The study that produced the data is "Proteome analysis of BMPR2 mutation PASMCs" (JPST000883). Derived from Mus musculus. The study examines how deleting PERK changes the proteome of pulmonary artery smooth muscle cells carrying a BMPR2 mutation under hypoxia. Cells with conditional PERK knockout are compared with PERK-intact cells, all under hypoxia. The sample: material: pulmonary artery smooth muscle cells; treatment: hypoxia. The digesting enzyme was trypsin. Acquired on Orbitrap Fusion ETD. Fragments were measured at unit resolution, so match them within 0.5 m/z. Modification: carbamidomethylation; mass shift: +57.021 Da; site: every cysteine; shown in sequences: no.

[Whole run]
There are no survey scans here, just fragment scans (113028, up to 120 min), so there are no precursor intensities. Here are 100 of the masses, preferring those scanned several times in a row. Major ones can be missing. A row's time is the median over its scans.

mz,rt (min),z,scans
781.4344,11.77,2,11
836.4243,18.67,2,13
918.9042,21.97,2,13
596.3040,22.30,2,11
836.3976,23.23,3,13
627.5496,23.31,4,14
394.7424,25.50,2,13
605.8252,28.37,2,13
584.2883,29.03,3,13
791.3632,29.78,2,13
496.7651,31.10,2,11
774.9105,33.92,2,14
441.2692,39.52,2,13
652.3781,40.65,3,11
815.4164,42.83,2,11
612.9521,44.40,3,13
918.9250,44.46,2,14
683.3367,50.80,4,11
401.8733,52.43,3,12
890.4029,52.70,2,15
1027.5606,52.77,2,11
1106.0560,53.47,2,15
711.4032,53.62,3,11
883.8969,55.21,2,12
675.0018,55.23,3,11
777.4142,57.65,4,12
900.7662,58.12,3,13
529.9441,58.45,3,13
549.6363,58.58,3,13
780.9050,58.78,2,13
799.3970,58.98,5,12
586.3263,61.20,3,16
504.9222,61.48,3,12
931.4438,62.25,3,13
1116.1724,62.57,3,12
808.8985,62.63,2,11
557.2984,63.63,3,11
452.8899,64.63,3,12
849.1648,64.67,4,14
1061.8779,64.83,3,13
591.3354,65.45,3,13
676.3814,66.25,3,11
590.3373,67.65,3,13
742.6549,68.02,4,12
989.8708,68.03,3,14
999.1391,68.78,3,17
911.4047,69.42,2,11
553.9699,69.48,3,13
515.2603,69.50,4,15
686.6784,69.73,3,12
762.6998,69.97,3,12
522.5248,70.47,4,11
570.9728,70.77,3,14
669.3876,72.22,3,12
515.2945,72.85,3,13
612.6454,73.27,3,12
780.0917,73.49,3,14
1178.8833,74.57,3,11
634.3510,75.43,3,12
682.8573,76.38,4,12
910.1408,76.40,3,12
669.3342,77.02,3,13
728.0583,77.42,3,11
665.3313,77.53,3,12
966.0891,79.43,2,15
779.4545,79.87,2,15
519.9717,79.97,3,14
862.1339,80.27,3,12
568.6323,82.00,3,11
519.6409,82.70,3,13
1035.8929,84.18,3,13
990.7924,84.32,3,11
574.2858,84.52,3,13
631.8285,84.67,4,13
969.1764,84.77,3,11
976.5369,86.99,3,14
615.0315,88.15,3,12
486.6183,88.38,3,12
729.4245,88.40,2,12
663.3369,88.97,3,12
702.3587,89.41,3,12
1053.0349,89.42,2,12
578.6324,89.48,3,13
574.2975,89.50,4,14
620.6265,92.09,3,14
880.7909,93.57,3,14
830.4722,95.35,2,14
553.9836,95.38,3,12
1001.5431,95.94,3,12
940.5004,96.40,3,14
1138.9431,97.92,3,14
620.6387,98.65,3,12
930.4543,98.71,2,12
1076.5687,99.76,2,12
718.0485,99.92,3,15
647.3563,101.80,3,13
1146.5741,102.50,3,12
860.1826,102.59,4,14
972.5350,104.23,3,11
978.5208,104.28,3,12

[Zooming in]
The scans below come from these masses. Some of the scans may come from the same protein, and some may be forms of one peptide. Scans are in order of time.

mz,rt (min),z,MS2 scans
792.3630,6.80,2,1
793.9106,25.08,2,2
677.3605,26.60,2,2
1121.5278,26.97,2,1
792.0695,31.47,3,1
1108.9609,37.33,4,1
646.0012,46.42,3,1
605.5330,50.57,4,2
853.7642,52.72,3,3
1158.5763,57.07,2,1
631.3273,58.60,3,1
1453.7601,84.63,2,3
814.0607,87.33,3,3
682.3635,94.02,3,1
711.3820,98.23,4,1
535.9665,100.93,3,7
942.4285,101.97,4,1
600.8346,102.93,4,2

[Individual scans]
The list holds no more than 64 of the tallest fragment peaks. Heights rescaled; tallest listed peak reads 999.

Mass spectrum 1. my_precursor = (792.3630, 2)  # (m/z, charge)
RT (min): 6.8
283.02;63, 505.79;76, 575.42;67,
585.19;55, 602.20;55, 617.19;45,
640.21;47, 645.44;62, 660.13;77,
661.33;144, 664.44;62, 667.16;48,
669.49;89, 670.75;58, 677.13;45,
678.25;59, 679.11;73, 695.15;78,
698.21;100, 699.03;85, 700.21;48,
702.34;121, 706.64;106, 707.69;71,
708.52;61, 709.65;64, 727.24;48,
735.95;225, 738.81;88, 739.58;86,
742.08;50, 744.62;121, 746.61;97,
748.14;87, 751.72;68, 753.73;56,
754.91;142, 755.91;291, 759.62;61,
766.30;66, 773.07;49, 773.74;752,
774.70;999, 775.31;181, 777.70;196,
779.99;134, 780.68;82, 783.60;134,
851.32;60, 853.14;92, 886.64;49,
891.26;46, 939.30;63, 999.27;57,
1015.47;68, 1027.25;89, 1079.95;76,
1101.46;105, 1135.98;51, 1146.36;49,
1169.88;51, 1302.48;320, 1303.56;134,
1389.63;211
Candidate peptides:
* GHSGGSSGGGGGGSGGGPGIK | 60%
Protein: Fibronectin type III domain-containing protein 3B (Fndc3b, Q6NWW9), if the peptide is right
Peak assignments:
585.19  y7+
1101.46  y15+
1302.48  y18+
1389.63  y19+
999.27  b14+
939.30  y13-H2O+
754.91  y20-H2O++
783.60  precursor-H2O++
1303.56  y18+ M+1

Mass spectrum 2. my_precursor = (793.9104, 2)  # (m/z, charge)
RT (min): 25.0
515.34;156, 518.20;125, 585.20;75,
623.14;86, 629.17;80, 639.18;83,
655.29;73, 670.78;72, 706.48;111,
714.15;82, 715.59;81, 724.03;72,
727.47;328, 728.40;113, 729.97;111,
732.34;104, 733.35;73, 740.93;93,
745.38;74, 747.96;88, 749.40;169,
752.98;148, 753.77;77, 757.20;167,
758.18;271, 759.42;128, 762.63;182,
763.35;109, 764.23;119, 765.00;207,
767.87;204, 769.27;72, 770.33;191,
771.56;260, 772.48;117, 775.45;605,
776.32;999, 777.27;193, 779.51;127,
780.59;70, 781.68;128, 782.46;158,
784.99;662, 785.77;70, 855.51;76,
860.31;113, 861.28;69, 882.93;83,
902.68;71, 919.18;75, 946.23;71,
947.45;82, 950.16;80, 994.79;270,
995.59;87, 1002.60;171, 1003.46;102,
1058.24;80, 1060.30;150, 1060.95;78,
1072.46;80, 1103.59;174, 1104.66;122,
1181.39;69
Candidate peptides:
* MASGHTFQPDLVKR | 99%
Protein: Acetoacetyl-CoA synthetase (Aacs, Q9D2R0)
Peak assignments:
515.34  y4+
727.47  y6+
855.51  y7+
1002.60  y8+
1103.59  y9+
585.20  b6+
732.34  b7+
860.31  b8+
1072.46  b10+
784.99  precursor-H2O++
728.40  y6+ M+1
861.28  b8+ M+1
1003.46  y8+ M+1
1104.66  y9+ M+1

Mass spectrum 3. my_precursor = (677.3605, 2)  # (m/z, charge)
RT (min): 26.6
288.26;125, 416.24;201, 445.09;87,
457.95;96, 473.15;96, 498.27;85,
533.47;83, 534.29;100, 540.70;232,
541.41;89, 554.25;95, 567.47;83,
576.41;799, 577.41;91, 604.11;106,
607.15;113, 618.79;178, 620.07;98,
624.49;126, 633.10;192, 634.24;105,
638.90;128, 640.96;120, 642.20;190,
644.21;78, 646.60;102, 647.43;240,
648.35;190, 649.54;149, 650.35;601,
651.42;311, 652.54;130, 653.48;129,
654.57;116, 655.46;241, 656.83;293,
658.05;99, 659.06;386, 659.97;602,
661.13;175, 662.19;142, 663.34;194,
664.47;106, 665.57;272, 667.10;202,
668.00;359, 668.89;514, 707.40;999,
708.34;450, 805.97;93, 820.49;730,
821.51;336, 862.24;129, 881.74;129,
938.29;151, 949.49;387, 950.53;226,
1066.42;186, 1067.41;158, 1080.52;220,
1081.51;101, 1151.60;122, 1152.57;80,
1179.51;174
Candidate peptides:
* AMAMELGPHKIR | 99%
Protein: Carbonyl reductase [NADPH] 2 (Cbr2, P08074)
Peak assignments:
288.26  y2+
416.24  y3+
650.35  y5+
707.40  y6+
820.49  y7+
949.49  y8+
1080.52  y9+
1151.60  y10+
576.41  y10++
534.29  b5+
938.29  b9+
1066.42  b10+
1179.51  b11+
668.00  precursor-H2O++
651.42  y5+ M+1
708.34  y6+ M+1
821.51  y7+ M+1
950.53  y8+ M+1
1067.41  b10+ M+1
1081.51  y9+ M+1
1152.57  y10+ M+1

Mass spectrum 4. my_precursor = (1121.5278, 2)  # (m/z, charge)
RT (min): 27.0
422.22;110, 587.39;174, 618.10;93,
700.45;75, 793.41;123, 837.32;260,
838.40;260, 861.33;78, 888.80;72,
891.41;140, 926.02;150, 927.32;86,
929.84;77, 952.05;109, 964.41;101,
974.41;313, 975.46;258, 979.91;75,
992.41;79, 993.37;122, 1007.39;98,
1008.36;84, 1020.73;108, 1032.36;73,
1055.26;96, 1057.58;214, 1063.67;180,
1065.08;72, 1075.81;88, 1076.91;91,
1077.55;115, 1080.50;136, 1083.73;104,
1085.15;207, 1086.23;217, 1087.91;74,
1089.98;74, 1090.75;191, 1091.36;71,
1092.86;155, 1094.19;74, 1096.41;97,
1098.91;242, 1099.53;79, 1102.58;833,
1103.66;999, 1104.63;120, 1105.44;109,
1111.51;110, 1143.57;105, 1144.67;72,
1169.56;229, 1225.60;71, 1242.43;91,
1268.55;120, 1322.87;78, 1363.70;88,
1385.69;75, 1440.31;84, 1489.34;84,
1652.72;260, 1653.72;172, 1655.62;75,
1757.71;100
Candidate peptides:
* KGSSETPATDVFSSTEEGEKR | 90%
Protein: 26S proteasome non-ATPase regulatory subunit 12 (Psmd12, Q9D8W5)
Peak assignments:
618.10  y5+
1169.56  y10+
1268.55  y11+
1652.72  y15+
1057.58  y20++
974.41  b10+
1653.72  y15+ M+1

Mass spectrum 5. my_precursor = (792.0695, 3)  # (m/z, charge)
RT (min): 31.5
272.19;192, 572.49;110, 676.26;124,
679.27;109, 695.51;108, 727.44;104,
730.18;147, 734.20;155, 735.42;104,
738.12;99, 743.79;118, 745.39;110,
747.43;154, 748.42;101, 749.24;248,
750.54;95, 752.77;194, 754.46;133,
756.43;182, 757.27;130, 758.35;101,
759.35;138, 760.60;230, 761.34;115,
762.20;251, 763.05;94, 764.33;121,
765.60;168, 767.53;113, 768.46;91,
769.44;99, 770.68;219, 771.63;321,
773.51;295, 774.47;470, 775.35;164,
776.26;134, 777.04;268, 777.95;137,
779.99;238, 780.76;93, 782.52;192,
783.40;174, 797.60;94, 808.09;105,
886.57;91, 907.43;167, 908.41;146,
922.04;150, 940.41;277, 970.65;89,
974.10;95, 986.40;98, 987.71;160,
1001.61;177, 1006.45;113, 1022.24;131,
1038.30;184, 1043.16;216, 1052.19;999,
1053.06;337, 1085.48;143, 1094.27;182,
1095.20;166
Candidate peptides:
* ESRPQQQPPALRPEVEMEPR | 90%
Protein: Furin (Furin, P23188)
Peak assignments:
272.19  y2+
986.40  y8+
1001.61  y17++
808.09  b14++
922.04  b16++
987.71  b17++
1052.19  b18++

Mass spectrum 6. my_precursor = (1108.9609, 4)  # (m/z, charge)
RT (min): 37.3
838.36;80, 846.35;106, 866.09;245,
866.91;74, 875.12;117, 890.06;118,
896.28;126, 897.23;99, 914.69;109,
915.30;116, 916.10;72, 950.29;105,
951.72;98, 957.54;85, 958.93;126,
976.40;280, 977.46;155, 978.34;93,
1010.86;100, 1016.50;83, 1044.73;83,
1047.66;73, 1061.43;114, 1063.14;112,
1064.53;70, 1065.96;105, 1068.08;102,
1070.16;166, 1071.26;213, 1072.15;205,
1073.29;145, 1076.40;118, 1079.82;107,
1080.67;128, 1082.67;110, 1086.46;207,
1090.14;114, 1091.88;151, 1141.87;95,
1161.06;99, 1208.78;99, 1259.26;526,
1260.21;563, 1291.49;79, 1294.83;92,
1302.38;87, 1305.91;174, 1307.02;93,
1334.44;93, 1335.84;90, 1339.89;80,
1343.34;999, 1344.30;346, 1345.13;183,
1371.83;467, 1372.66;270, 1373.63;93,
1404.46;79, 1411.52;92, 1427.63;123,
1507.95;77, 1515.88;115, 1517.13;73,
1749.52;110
Candidate peptides:
* ASVCTPCHASCATCQGPAPTDCLSCPSHASLDPVEQTCSR | 90%
Protein: Furin (Furin, P23188)
Peak assignments:
976.40  y8+
1291.49  y11+
1259.26  y22++
1294.83  y23++
1343.34  y24++
1371.83  y25++
1515.88  y27++
1044.73  y28+++
1071.26  b10+
1302.38  b12+
846.35  b15++
875.12  b16++
958.93  b18++
977.46  y8+ M+1

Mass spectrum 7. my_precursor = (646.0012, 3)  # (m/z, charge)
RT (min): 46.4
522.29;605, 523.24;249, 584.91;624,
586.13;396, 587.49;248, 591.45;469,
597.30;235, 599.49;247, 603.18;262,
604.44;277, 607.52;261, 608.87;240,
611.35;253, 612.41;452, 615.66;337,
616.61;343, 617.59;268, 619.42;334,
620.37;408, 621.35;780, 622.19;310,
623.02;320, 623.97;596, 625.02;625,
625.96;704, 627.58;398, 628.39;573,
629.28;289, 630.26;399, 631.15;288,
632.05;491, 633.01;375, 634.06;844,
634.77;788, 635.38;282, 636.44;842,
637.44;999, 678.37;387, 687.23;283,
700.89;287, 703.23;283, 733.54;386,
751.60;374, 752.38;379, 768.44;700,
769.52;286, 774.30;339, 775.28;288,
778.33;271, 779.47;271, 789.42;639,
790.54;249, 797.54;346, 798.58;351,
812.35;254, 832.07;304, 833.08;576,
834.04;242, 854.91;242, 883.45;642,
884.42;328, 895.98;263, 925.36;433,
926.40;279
Candidate peptides:
* MERPYTFKDFVLHPR | 99%
Protein: E3 ubiquitin-protein ligase NEDD4 (Nedd4, P46935)
Peak assignments:
522.29  y4+
621.35  y5+
768.44  y6+
883.45  y7+
630.26  y10++
778.33  b6+
925.36  b7+
584.91  b9++
833.08  b13++
523.24  y4+ M+1
622.19  y5+ M+1
769.52  y6+ M+1
884.42  y7+ M+1
926.40  b7+ M+1

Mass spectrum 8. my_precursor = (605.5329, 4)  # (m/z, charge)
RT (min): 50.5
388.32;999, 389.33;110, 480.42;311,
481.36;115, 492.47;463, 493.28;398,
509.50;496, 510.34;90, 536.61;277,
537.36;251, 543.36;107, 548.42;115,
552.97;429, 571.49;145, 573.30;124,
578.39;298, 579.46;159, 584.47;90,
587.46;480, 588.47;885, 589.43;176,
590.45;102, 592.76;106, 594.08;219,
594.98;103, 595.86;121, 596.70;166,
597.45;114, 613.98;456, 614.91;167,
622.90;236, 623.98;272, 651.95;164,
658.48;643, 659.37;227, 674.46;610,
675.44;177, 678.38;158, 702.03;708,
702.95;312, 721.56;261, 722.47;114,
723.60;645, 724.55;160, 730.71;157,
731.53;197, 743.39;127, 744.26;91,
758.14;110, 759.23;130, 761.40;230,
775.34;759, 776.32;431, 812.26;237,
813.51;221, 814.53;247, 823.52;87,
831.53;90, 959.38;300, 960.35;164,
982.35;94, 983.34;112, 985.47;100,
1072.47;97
Candidate peptides:
* [Acetyl]-MNHTSQAFITAASGGQPPNYER | 99%
Protein: Interferon-induced transmembrane protein 3 (Ifitm3, Q9CQW9)
Peak assignments:
678.38  y5+
775.34  y6+
388.32  y6++
509.50  y9++
552.97  y10++
588.47  y11++
623.98  y12++
674.46  y13++
812.26  b7+
959.38  b8+
480.42  b8++
1072.47  b9+
587.46  b10++
622.90  b11++
658.48  b12++
702.03  b13++
730.71  b14++ or y14++
776.32  y6+ M+1

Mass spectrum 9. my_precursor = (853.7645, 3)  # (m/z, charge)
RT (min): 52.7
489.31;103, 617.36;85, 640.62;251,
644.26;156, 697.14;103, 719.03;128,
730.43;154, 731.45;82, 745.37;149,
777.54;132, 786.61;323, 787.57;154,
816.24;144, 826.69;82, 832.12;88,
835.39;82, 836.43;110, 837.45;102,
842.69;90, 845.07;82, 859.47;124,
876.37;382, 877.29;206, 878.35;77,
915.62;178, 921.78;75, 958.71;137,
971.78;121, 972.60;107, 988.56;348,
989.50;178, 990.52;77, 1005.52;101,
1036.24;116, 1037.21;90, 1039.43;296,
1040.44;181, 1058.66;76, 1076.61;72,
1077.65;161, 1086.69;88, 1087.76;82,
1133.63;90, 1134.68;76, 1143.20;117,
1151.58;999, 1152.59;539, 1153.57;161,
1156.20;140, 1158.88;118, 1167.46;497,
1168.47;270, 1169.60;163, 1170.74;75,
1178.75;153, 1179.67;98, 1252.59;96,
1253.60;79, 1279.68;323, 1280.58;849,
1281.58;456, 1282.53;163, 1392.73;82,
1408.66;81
Candidate peptides:
* SRAEAETMYQIKYEELQTLAGK | 99%
Protein: Keratin, type II cytoskeletal 8 (Krt8, P11679) (or a close relative)
Peak assignments:
489.31  y5+
617.36  y6+
730.43  y7+
859.47  y8+
988.56  y9+
1151.58  y10+
1279.68  y11+
1392.73  y12+
697.14  y12++
842.69  y14++
958.71  y16++
1058.66  y18++
1158.88  y20++
644.26  b6+
745.37  b7+
876.37  b8+
1039.43  b9+
1167.46  b10+
1280.58  b11+
1408.66  b12+
786.61  b13++
915.62  b15++
1036.24  b17++
1086.69  b18++
1143.20  b19++
1178.75  b20++
777.54  b13-H2O++
1077.65  b18-H2O++
640.62  y11++ or b11++
731.45  y7+ M+1
877.29  b8+ M+1
989.50  y9+ M+1
1040.44  b9+ M+1
1152.59  y10+ M+1
1168.47  b10+ M+1
1281.58  b11+ M+1

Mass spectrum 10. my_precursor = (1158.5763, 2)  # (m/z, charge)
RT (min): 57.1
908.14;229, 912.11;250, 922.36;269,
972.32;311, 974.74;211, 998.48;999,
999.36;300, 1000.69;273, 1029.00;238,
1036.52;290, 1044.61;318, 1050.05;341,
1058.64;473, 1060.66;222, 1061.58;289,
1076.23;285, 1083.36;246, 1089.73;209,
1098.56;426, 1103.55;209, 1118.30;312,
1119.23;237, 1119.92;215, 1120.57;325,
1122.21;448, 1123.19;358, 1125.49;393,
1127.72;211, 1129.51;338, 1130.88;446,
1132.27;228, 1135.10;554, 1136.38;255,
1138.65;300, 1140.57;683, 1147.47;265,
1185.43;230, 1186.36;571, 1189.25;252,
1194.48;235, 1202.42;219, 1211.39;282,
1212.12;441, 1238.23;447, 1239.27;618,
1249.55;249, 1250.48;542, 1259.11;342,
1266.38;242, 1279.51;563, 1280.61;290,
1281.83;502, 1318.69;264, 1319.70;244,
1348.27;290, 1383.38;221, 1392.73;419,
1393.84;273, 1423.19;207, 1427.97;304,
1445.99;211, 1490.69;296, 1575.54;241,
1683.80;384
Compared with scan 9, the neutral mass is about 243.13 Da lighter. The peaks in common include scan 9's y11+, y12+ and y18++.
Candidate peptides:
* AEAETMYQIKYEELQTLAGK | 90%
Protein: Keratin, type II cytoskeletal 8 (Krt8, P11679) (or a close relative)
Peak assignments:
1279.51  y11+
1392.73  y12+
1683.80  y14+
908.14  y15++
1058.64  y18++
1147.47  b10-H2O+
1280.61  y11+ M+1
1393.84  y12+ M+1

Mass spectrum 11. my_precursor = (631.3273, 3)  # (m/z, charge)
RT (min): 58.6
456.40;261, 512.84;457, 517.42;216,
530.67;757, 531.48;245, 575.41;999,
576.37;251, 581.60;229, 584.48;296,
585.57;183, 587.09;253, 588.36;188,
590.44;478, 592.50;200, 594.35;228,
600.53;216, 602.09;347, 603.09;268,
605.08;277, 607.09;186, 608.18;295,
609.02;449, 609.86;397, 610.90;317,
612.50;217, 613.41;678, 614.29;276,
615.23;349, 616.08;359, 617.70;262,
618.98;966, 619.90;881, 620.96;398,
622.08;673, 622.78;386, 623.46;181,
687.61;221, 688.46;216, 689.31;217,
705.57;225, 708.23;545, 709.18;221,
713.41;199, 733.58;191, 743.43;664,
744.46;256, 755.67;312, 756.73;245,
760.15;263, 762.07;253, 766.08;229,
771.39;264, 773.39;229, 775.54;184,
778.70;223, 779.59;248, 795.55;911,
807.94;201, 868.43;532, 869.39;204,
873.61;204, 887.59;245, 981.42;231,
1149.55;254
Candidate peptides:
* QIYLPQPALCPDSVYK | 99%
Protein: Discoidin domain-containing receptor 2 (Ddr2, Q62371)
Peak assignments:
708.23  y6+
868.43  y7+
981.42  y8+
1149.55  y10+
575.41  y10++
687.61  y12++
615.23  b5+
743.43  b6+
456.40  b8++
512.84  b9++
873.61  b15++ or y15-H2O++
709.18  y6+ M+1
869.39  y7+ M+1

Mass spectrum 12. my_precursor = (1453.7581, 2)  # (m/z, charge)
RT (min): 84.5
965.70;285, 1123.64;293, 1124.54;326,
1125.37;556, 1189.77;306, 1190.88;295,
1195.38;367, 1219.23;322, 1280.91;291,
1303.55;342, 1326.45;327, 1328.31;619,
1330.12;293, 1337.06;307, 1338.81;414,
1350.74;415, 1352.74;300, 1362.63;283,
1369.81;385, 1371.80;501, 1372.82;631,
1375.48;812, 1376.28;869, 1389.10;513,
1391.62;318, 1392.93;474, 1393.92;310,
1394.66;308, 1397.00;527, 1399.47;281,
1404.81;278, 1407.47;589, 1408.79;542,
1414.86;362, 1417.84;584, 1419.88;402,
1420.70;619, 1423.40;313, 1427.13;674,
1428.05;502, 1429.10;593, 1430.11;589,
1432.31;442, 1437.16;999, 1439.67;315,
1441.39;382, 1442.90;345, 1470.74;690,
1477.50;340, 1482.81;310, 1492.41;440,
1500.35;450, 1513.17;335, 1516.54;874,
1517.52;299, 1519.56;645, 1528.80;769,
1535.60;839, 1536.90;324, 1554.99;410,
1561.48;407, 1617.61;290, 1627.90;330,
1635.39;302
Candidate peptides: none found

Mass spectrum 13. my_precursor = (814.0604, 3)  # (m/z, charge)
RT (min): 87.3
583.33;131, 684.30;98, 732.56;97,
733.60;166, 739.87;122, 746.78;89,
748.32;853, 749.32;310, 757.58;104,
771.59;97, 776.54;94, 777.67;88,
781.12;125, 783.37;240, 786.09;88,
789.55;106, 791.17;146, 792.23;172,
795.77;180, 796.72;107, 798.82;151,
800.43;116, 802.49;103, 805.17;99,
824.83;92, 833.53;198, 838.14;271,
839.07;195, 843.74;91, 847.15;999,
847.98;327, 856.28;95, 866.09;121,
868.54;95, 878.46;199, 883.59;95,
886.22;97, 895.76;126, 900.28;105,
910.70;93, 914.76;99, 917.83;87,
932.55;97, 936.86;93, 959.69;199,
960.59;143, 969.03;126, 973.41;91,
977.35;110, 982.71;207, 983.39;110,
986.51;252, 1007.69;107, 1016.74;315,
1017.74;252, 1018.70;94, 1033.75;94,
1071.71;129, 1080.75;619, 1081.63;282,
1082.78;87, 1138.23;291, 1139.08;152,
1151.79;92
Candidate peptides:
* GAFSNPETLDLYRDIPELQDF | 99%
Protein: Acetoacetyl-CoA synthetase (Aacs, Q9D2R0)
Peak assignments:
748.32  y6+
982.71  y16++
847.15  b15++
1016.74  b18++
1080.75  b19++
1138.23  b20++
749.32  y6+ M+1

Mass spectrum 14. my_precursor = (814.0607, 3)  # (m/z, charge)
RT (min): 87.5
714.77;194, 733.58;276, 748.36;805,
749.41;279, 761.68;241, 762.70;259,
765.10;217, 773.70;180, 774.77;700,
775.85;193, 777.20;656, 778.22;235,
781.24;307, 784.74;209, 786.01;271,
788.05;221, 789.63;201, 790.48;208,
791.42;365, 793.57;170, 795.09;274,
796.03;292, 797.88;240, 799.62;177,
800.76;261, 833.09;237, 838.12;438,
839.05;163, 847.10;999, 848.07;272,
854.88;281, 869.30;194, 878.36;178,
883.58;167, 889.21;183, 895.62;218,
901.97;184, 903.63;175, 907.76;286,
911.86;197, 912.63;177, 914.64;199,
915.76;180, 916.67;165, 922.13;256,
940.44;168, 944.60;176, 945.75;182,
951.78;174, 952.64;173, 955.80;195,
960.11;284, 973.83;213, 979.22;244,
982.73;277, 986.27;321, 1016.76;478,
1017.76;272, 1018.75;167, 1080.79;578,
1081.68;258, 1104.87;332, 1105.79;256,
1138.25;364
The same precursor as scan 13 and at about the same time. Shared peaks include scan 13's b15++, b18++, b19++, b20++, y6+ and y16++.
Candidate peptides:
* GAFSNPETLDLYRDIPELQDF | 99%
Protein: Acetoacetyl-CoA synthetase (Aacs, Q9D2R0)
Peak assignments:
748.36  y6+
982.73  y16++
790.48  b14++
847.10  b15++
895.62  b16++
960.11  b17++
1016.76  b18++
1080.79  b19++
1138.25  b20++
749.41  y6+ M+1

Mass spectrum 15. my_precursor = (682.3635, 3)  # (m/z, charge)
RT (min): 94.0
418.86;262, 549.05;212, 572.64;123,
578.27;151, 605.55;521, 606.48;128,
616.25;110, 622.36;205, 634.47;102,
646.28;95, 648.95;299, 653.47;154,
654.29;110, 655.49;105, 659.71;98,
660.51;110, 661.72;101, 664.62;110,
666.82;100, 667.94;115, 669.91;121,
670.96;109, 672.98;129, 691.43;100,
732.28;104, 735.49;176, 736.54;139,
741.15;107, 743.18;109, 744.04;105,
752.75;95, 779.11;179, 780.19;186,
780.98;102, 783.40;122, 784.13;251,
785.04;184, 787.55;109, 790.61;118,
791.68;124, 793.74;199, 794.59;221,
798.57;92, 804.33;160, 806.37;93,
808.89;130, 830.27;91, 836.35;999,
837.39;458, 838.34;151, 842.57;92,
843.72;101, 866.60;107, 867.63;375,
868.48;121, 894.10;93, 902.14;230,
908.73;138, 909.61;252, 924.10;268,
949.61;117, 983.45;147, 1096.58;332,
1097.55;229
Candidate peptides:
* LIQWLEAEIIPDGWFSK | 90%
Protein: Follistatin-related protein 1 (Fstl1, Q62356)
Peak assignments:
836.35  y7+
783.40  b6+
983.45  b8+
1096.58  b9+
549.05  b9++
605.55  b10++
837.39  y7+ M+1
1097.55  b9+ M+1

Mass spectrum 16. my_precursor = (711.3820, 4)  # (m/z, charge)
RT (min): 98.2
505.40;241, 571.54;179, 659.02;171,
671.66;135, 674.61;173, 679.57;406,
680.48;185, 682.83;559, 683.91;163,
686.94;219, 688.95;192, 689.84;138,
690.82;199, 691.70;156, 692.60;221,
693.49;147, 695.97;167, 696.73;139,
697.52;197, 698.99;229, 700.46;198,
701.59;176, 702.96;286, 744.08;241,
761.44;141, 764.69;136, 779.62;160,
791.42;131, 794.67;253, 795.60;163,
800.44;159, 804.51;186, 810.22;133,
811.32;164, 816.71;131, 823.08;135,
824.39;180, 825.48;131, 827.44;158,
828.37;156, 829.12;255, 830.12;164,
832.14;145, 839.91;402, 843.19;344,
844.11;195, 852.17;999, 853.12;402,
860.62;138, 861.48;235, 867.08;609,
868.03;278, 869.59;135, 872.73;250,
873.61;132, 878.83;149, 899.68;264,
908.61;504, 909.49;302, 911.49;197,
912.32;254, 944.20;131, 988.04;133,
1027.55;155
Candidate peptides:
* ILLLDEATSALDTESEAVVQAALDKAR | 90%
Protein: ATP-dependent translocase ABCB1 (Abcb1a, P21447) (or a close relative)
Peak assignments:
679.57  y13++
794.67  y15++
852.17  y16++
908.61  y17++
944.20  y18++
697.52  b6+
869.59  b8+
1027.55  b10+

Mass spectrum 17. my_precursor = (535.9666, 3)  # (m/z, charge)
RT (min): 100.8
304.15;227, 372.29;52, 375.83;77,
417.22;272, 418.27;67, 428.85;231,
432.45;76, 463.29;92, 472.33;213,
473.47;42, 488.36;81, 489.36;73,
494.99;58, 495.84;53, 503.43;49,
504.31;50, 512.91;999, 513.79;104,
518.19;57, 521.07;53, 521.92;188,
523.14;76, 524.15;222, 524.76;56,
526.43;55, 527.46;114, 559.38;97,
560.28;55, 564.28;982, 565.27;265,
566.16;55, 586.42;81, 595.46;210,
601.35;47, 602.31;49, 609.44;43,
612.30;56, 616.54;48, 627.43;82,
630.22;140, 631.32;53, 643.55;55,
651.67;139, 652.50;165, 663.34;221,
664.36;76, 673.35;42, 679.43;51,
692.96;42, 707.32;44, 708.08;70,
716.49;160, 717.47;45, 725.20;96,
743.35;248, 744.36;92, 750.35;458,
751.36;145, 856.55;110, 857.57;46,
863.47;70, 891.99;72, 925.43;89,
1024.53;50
Candidate peptides:
* SSELAAALLSVFLER | 99%
Protein: Extended synaptotagmin-1 (Esyt1, Q3U7R1)
Peak assignments:
304.15  y2+
564.28  y4+
663.34  y5+
750.35  y6+
863.47  y7+
432.45  y7++
524.15  y9++
488.36  b5+
559.38  b6+
630.22  b7+
743.35  b8+
372.29  b8++
856.55  b9+
428.85  b9++
472.33  b10++
521.92  b11++
612.30  b7-H2O+
925.43  b10-H2O+
463.29  b10-H2O++
1024.53  b11-H2O+
512.91  b11-H2O++
417.22  y3+ or b4+
586.42  b12-H2O++ or y11-H2O++
595.46  y11++ or b12++
651.67  y12++ or b13++
716.49  y13++ or b14++
565.27  y4+ M+1
631.32  b7+ M+1
664.36  y5+ M+1
744.36  b8+ M+1
751.36  y6+ M+1
857.57  b9+ M+1

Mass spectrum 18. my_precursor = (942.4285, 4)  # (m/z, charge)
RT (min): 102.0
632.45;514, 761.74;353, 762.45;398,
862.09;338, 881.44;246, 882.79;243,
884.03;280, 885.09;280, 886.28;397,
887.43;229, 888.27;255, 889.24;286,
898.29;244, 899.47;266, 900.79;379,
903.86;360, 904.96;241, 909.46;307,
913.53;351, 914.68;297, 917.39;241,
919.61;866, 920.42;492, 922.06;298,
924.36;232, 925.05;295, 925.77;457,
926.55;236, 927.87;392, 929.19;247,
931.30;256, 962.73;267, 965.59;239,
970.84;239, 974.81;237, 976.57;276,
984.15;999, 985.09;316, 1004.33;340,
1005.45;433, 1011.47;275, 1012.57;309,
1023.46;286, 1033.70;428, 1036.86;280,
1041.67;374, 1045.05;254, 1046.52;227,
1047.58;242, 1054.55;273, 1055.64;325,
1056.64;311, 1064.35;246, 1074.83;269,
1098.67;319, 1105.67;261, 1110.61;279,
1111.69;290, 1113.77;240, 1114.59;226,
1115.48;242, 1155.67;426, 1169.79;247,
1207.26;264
Candidate peptides:
* FGSSEIYNIVEAFDEVEDSLCVPQYNRDGEER | 90%
Protein: Acetoacetyl-CoA synthetase (Aacs, Q9D2R0)
Peak assignments:
984.15  y16++
1033.70  y17++
1155.67  y19++
898.29  b8+
1011.47  b9+
1110.61  b10+
900.79  b16++
965.59  b17++
919.61  y23+++ or y15++

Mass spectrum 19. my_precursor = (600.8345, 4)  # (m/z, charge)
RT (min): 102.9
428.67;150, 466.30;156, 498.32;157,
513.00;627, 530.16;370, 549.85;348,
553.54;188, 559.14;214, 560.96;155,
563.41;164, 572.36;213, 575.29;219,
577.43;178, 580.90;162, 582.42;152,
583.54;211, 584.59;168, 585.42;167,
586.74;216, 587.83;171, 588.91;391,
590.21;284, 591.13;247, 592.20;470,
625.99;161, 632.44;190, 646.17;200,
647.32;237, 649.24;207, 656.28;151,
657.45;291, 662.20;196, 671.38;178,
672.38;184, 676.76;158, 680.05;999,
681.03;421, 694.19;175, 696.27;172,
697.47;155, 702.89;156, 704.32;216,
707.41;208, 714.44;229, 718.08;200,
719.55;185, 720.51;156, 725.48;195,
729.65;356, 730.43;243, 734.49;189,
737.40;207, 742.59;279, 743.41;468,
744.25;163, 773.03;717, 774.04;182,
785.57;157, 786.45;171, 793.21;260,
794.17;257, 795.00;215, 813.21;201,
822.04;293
Candidate peptides:
* SSELAAALLSVFLERAEDLPLR | 99%
Protein: Extended synaptotagmin-1 (Esyt1, Q3U7R1)
Peak assignments:
498.32  y4+
549.85  y9++
680.05  y11++
729.65  y12++
773.03  y13++
559.14  b6+
743.41  b8+
513.00  b11-H2O++
744.25  b8+ M+1

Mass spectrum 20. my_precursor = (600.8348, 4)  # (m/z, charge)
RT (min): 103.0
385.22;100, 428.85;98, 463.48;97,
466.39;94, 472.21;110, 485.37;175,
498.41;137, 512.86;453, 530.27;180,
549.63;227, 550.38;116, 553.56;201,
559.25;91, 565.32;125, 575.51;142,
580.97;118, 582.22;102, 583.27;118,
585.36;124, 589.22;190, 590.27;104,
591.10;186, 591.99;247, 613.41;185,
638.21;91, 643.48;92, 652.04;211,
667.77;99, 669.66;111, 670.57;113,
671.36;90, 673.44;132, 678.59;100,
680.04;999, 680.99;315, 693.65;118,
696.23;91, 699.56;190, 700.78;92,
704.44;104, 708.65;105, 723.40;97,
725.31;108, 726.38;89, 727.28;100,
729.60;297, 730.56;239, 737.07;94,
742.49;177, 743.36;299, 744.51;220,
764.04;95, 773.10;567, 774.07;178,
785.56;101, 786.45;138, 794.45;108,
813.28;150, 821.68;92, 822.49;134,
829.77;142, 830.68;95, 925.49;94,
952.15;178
Same precursor as scan 19 and at about the same time. Shared peaks include scan 19's b6+, b8+, y4+, y11++, y12++ and y13++.
Candidate peptides:
* SSELAAALLSVFLERAEDLPLR | 99%
Protein: Extended synaptotagmin-1 (Esyt1, Q3U7R1)
Peak assignments:
385.22  y3+
498.41  y4+
613.41  y5+
742.49  y6+
680.04  y11++
729.60  y12++
773.10  y13++
559.25  b6+
743.36  b8+
652.04  b13++
794.45  b15++
952.15  b18++
512.86  b11-H2O++
829.77  y14++ or b16++

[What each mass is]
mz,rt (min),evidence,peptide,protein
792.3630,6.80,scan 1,GHSGGSSGGGGGGSGGGPGIK (uncertain),"Fndc3b, if the peptide is right"
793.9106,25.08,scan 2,MASGHTFQPDLVKR,Aacs
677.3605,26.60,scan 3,AMAMELGPHKIR,Cbr2
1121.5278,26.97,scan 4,KGSSETPATDVFSSTEEGEKR,Psmd12
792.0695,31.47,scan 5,ESRPQQQPPALRPEVEMEPR,Furin
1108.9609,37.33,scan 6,ASVCTPCHASCATCQGPAPTDCLSCPSHASLDPVEQTCSR,Furin
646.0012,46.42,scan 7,MERPYTFKDFVLHPR,Nedd4
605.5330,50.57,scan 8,[Acetyl]-MNHTSQAFITAASGGQPPNYER,Ifitm3
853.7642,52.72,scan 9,SRAEAETMYQIKYEELQTLAGK,Krt8 (or a close relative)
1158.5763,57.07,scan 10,AEAETMYQIKYEELQTLAGK,Krt8 (or a close relative)
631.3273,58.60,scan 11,QIYLPQPALCPDSVYK,Ddr2
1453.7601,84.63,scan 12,unassigned,-
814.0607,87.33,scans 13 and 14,GAFSNPETLDLYRDIPELQDF,Aacs
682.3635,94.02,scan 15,LIQWLEAEIIPDGWFSK,Fstl1
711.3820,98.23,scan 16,ILLLDEATSALDTESEAVVQAALDKAR,Abcb1a (or a close relative)
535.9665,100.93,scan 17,SSELAAALLSVFLER,Esyt1
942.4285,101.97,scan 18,FGSSEIYNIVEAFDEVEDSLCVPQYNRDGEER,Aacs
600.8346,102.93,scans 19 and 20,SSELAAALLSVFLERAEDLPLR,Esyt1

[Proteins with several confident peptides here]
- Scans 2, 13, 14 and 18: 3 peptides of Acetoacetyl-CoA synthetase (Aacs, Q9D2R0). These scans cover residues 551-582, 589-602 and 652-672 of its 672 residues.
- Scans 5 and 6: 2 peptides of Furin (Furin, P23188). These scans cover residues 638-677 and 684-703 of its 793 residues.
- Scans 9 and 10: 2 peptides of Keratin, type II cytoskeletal 8 (Krt8, P11679). These scans cover residues 280-301 of its 490 residues.
- Scans 17, 19 and 20: 2 peptides of Extended synaptotagmin-1 (Esyt1, Q3U7R1). These scans cover residues 779-800 of its 1092 residues.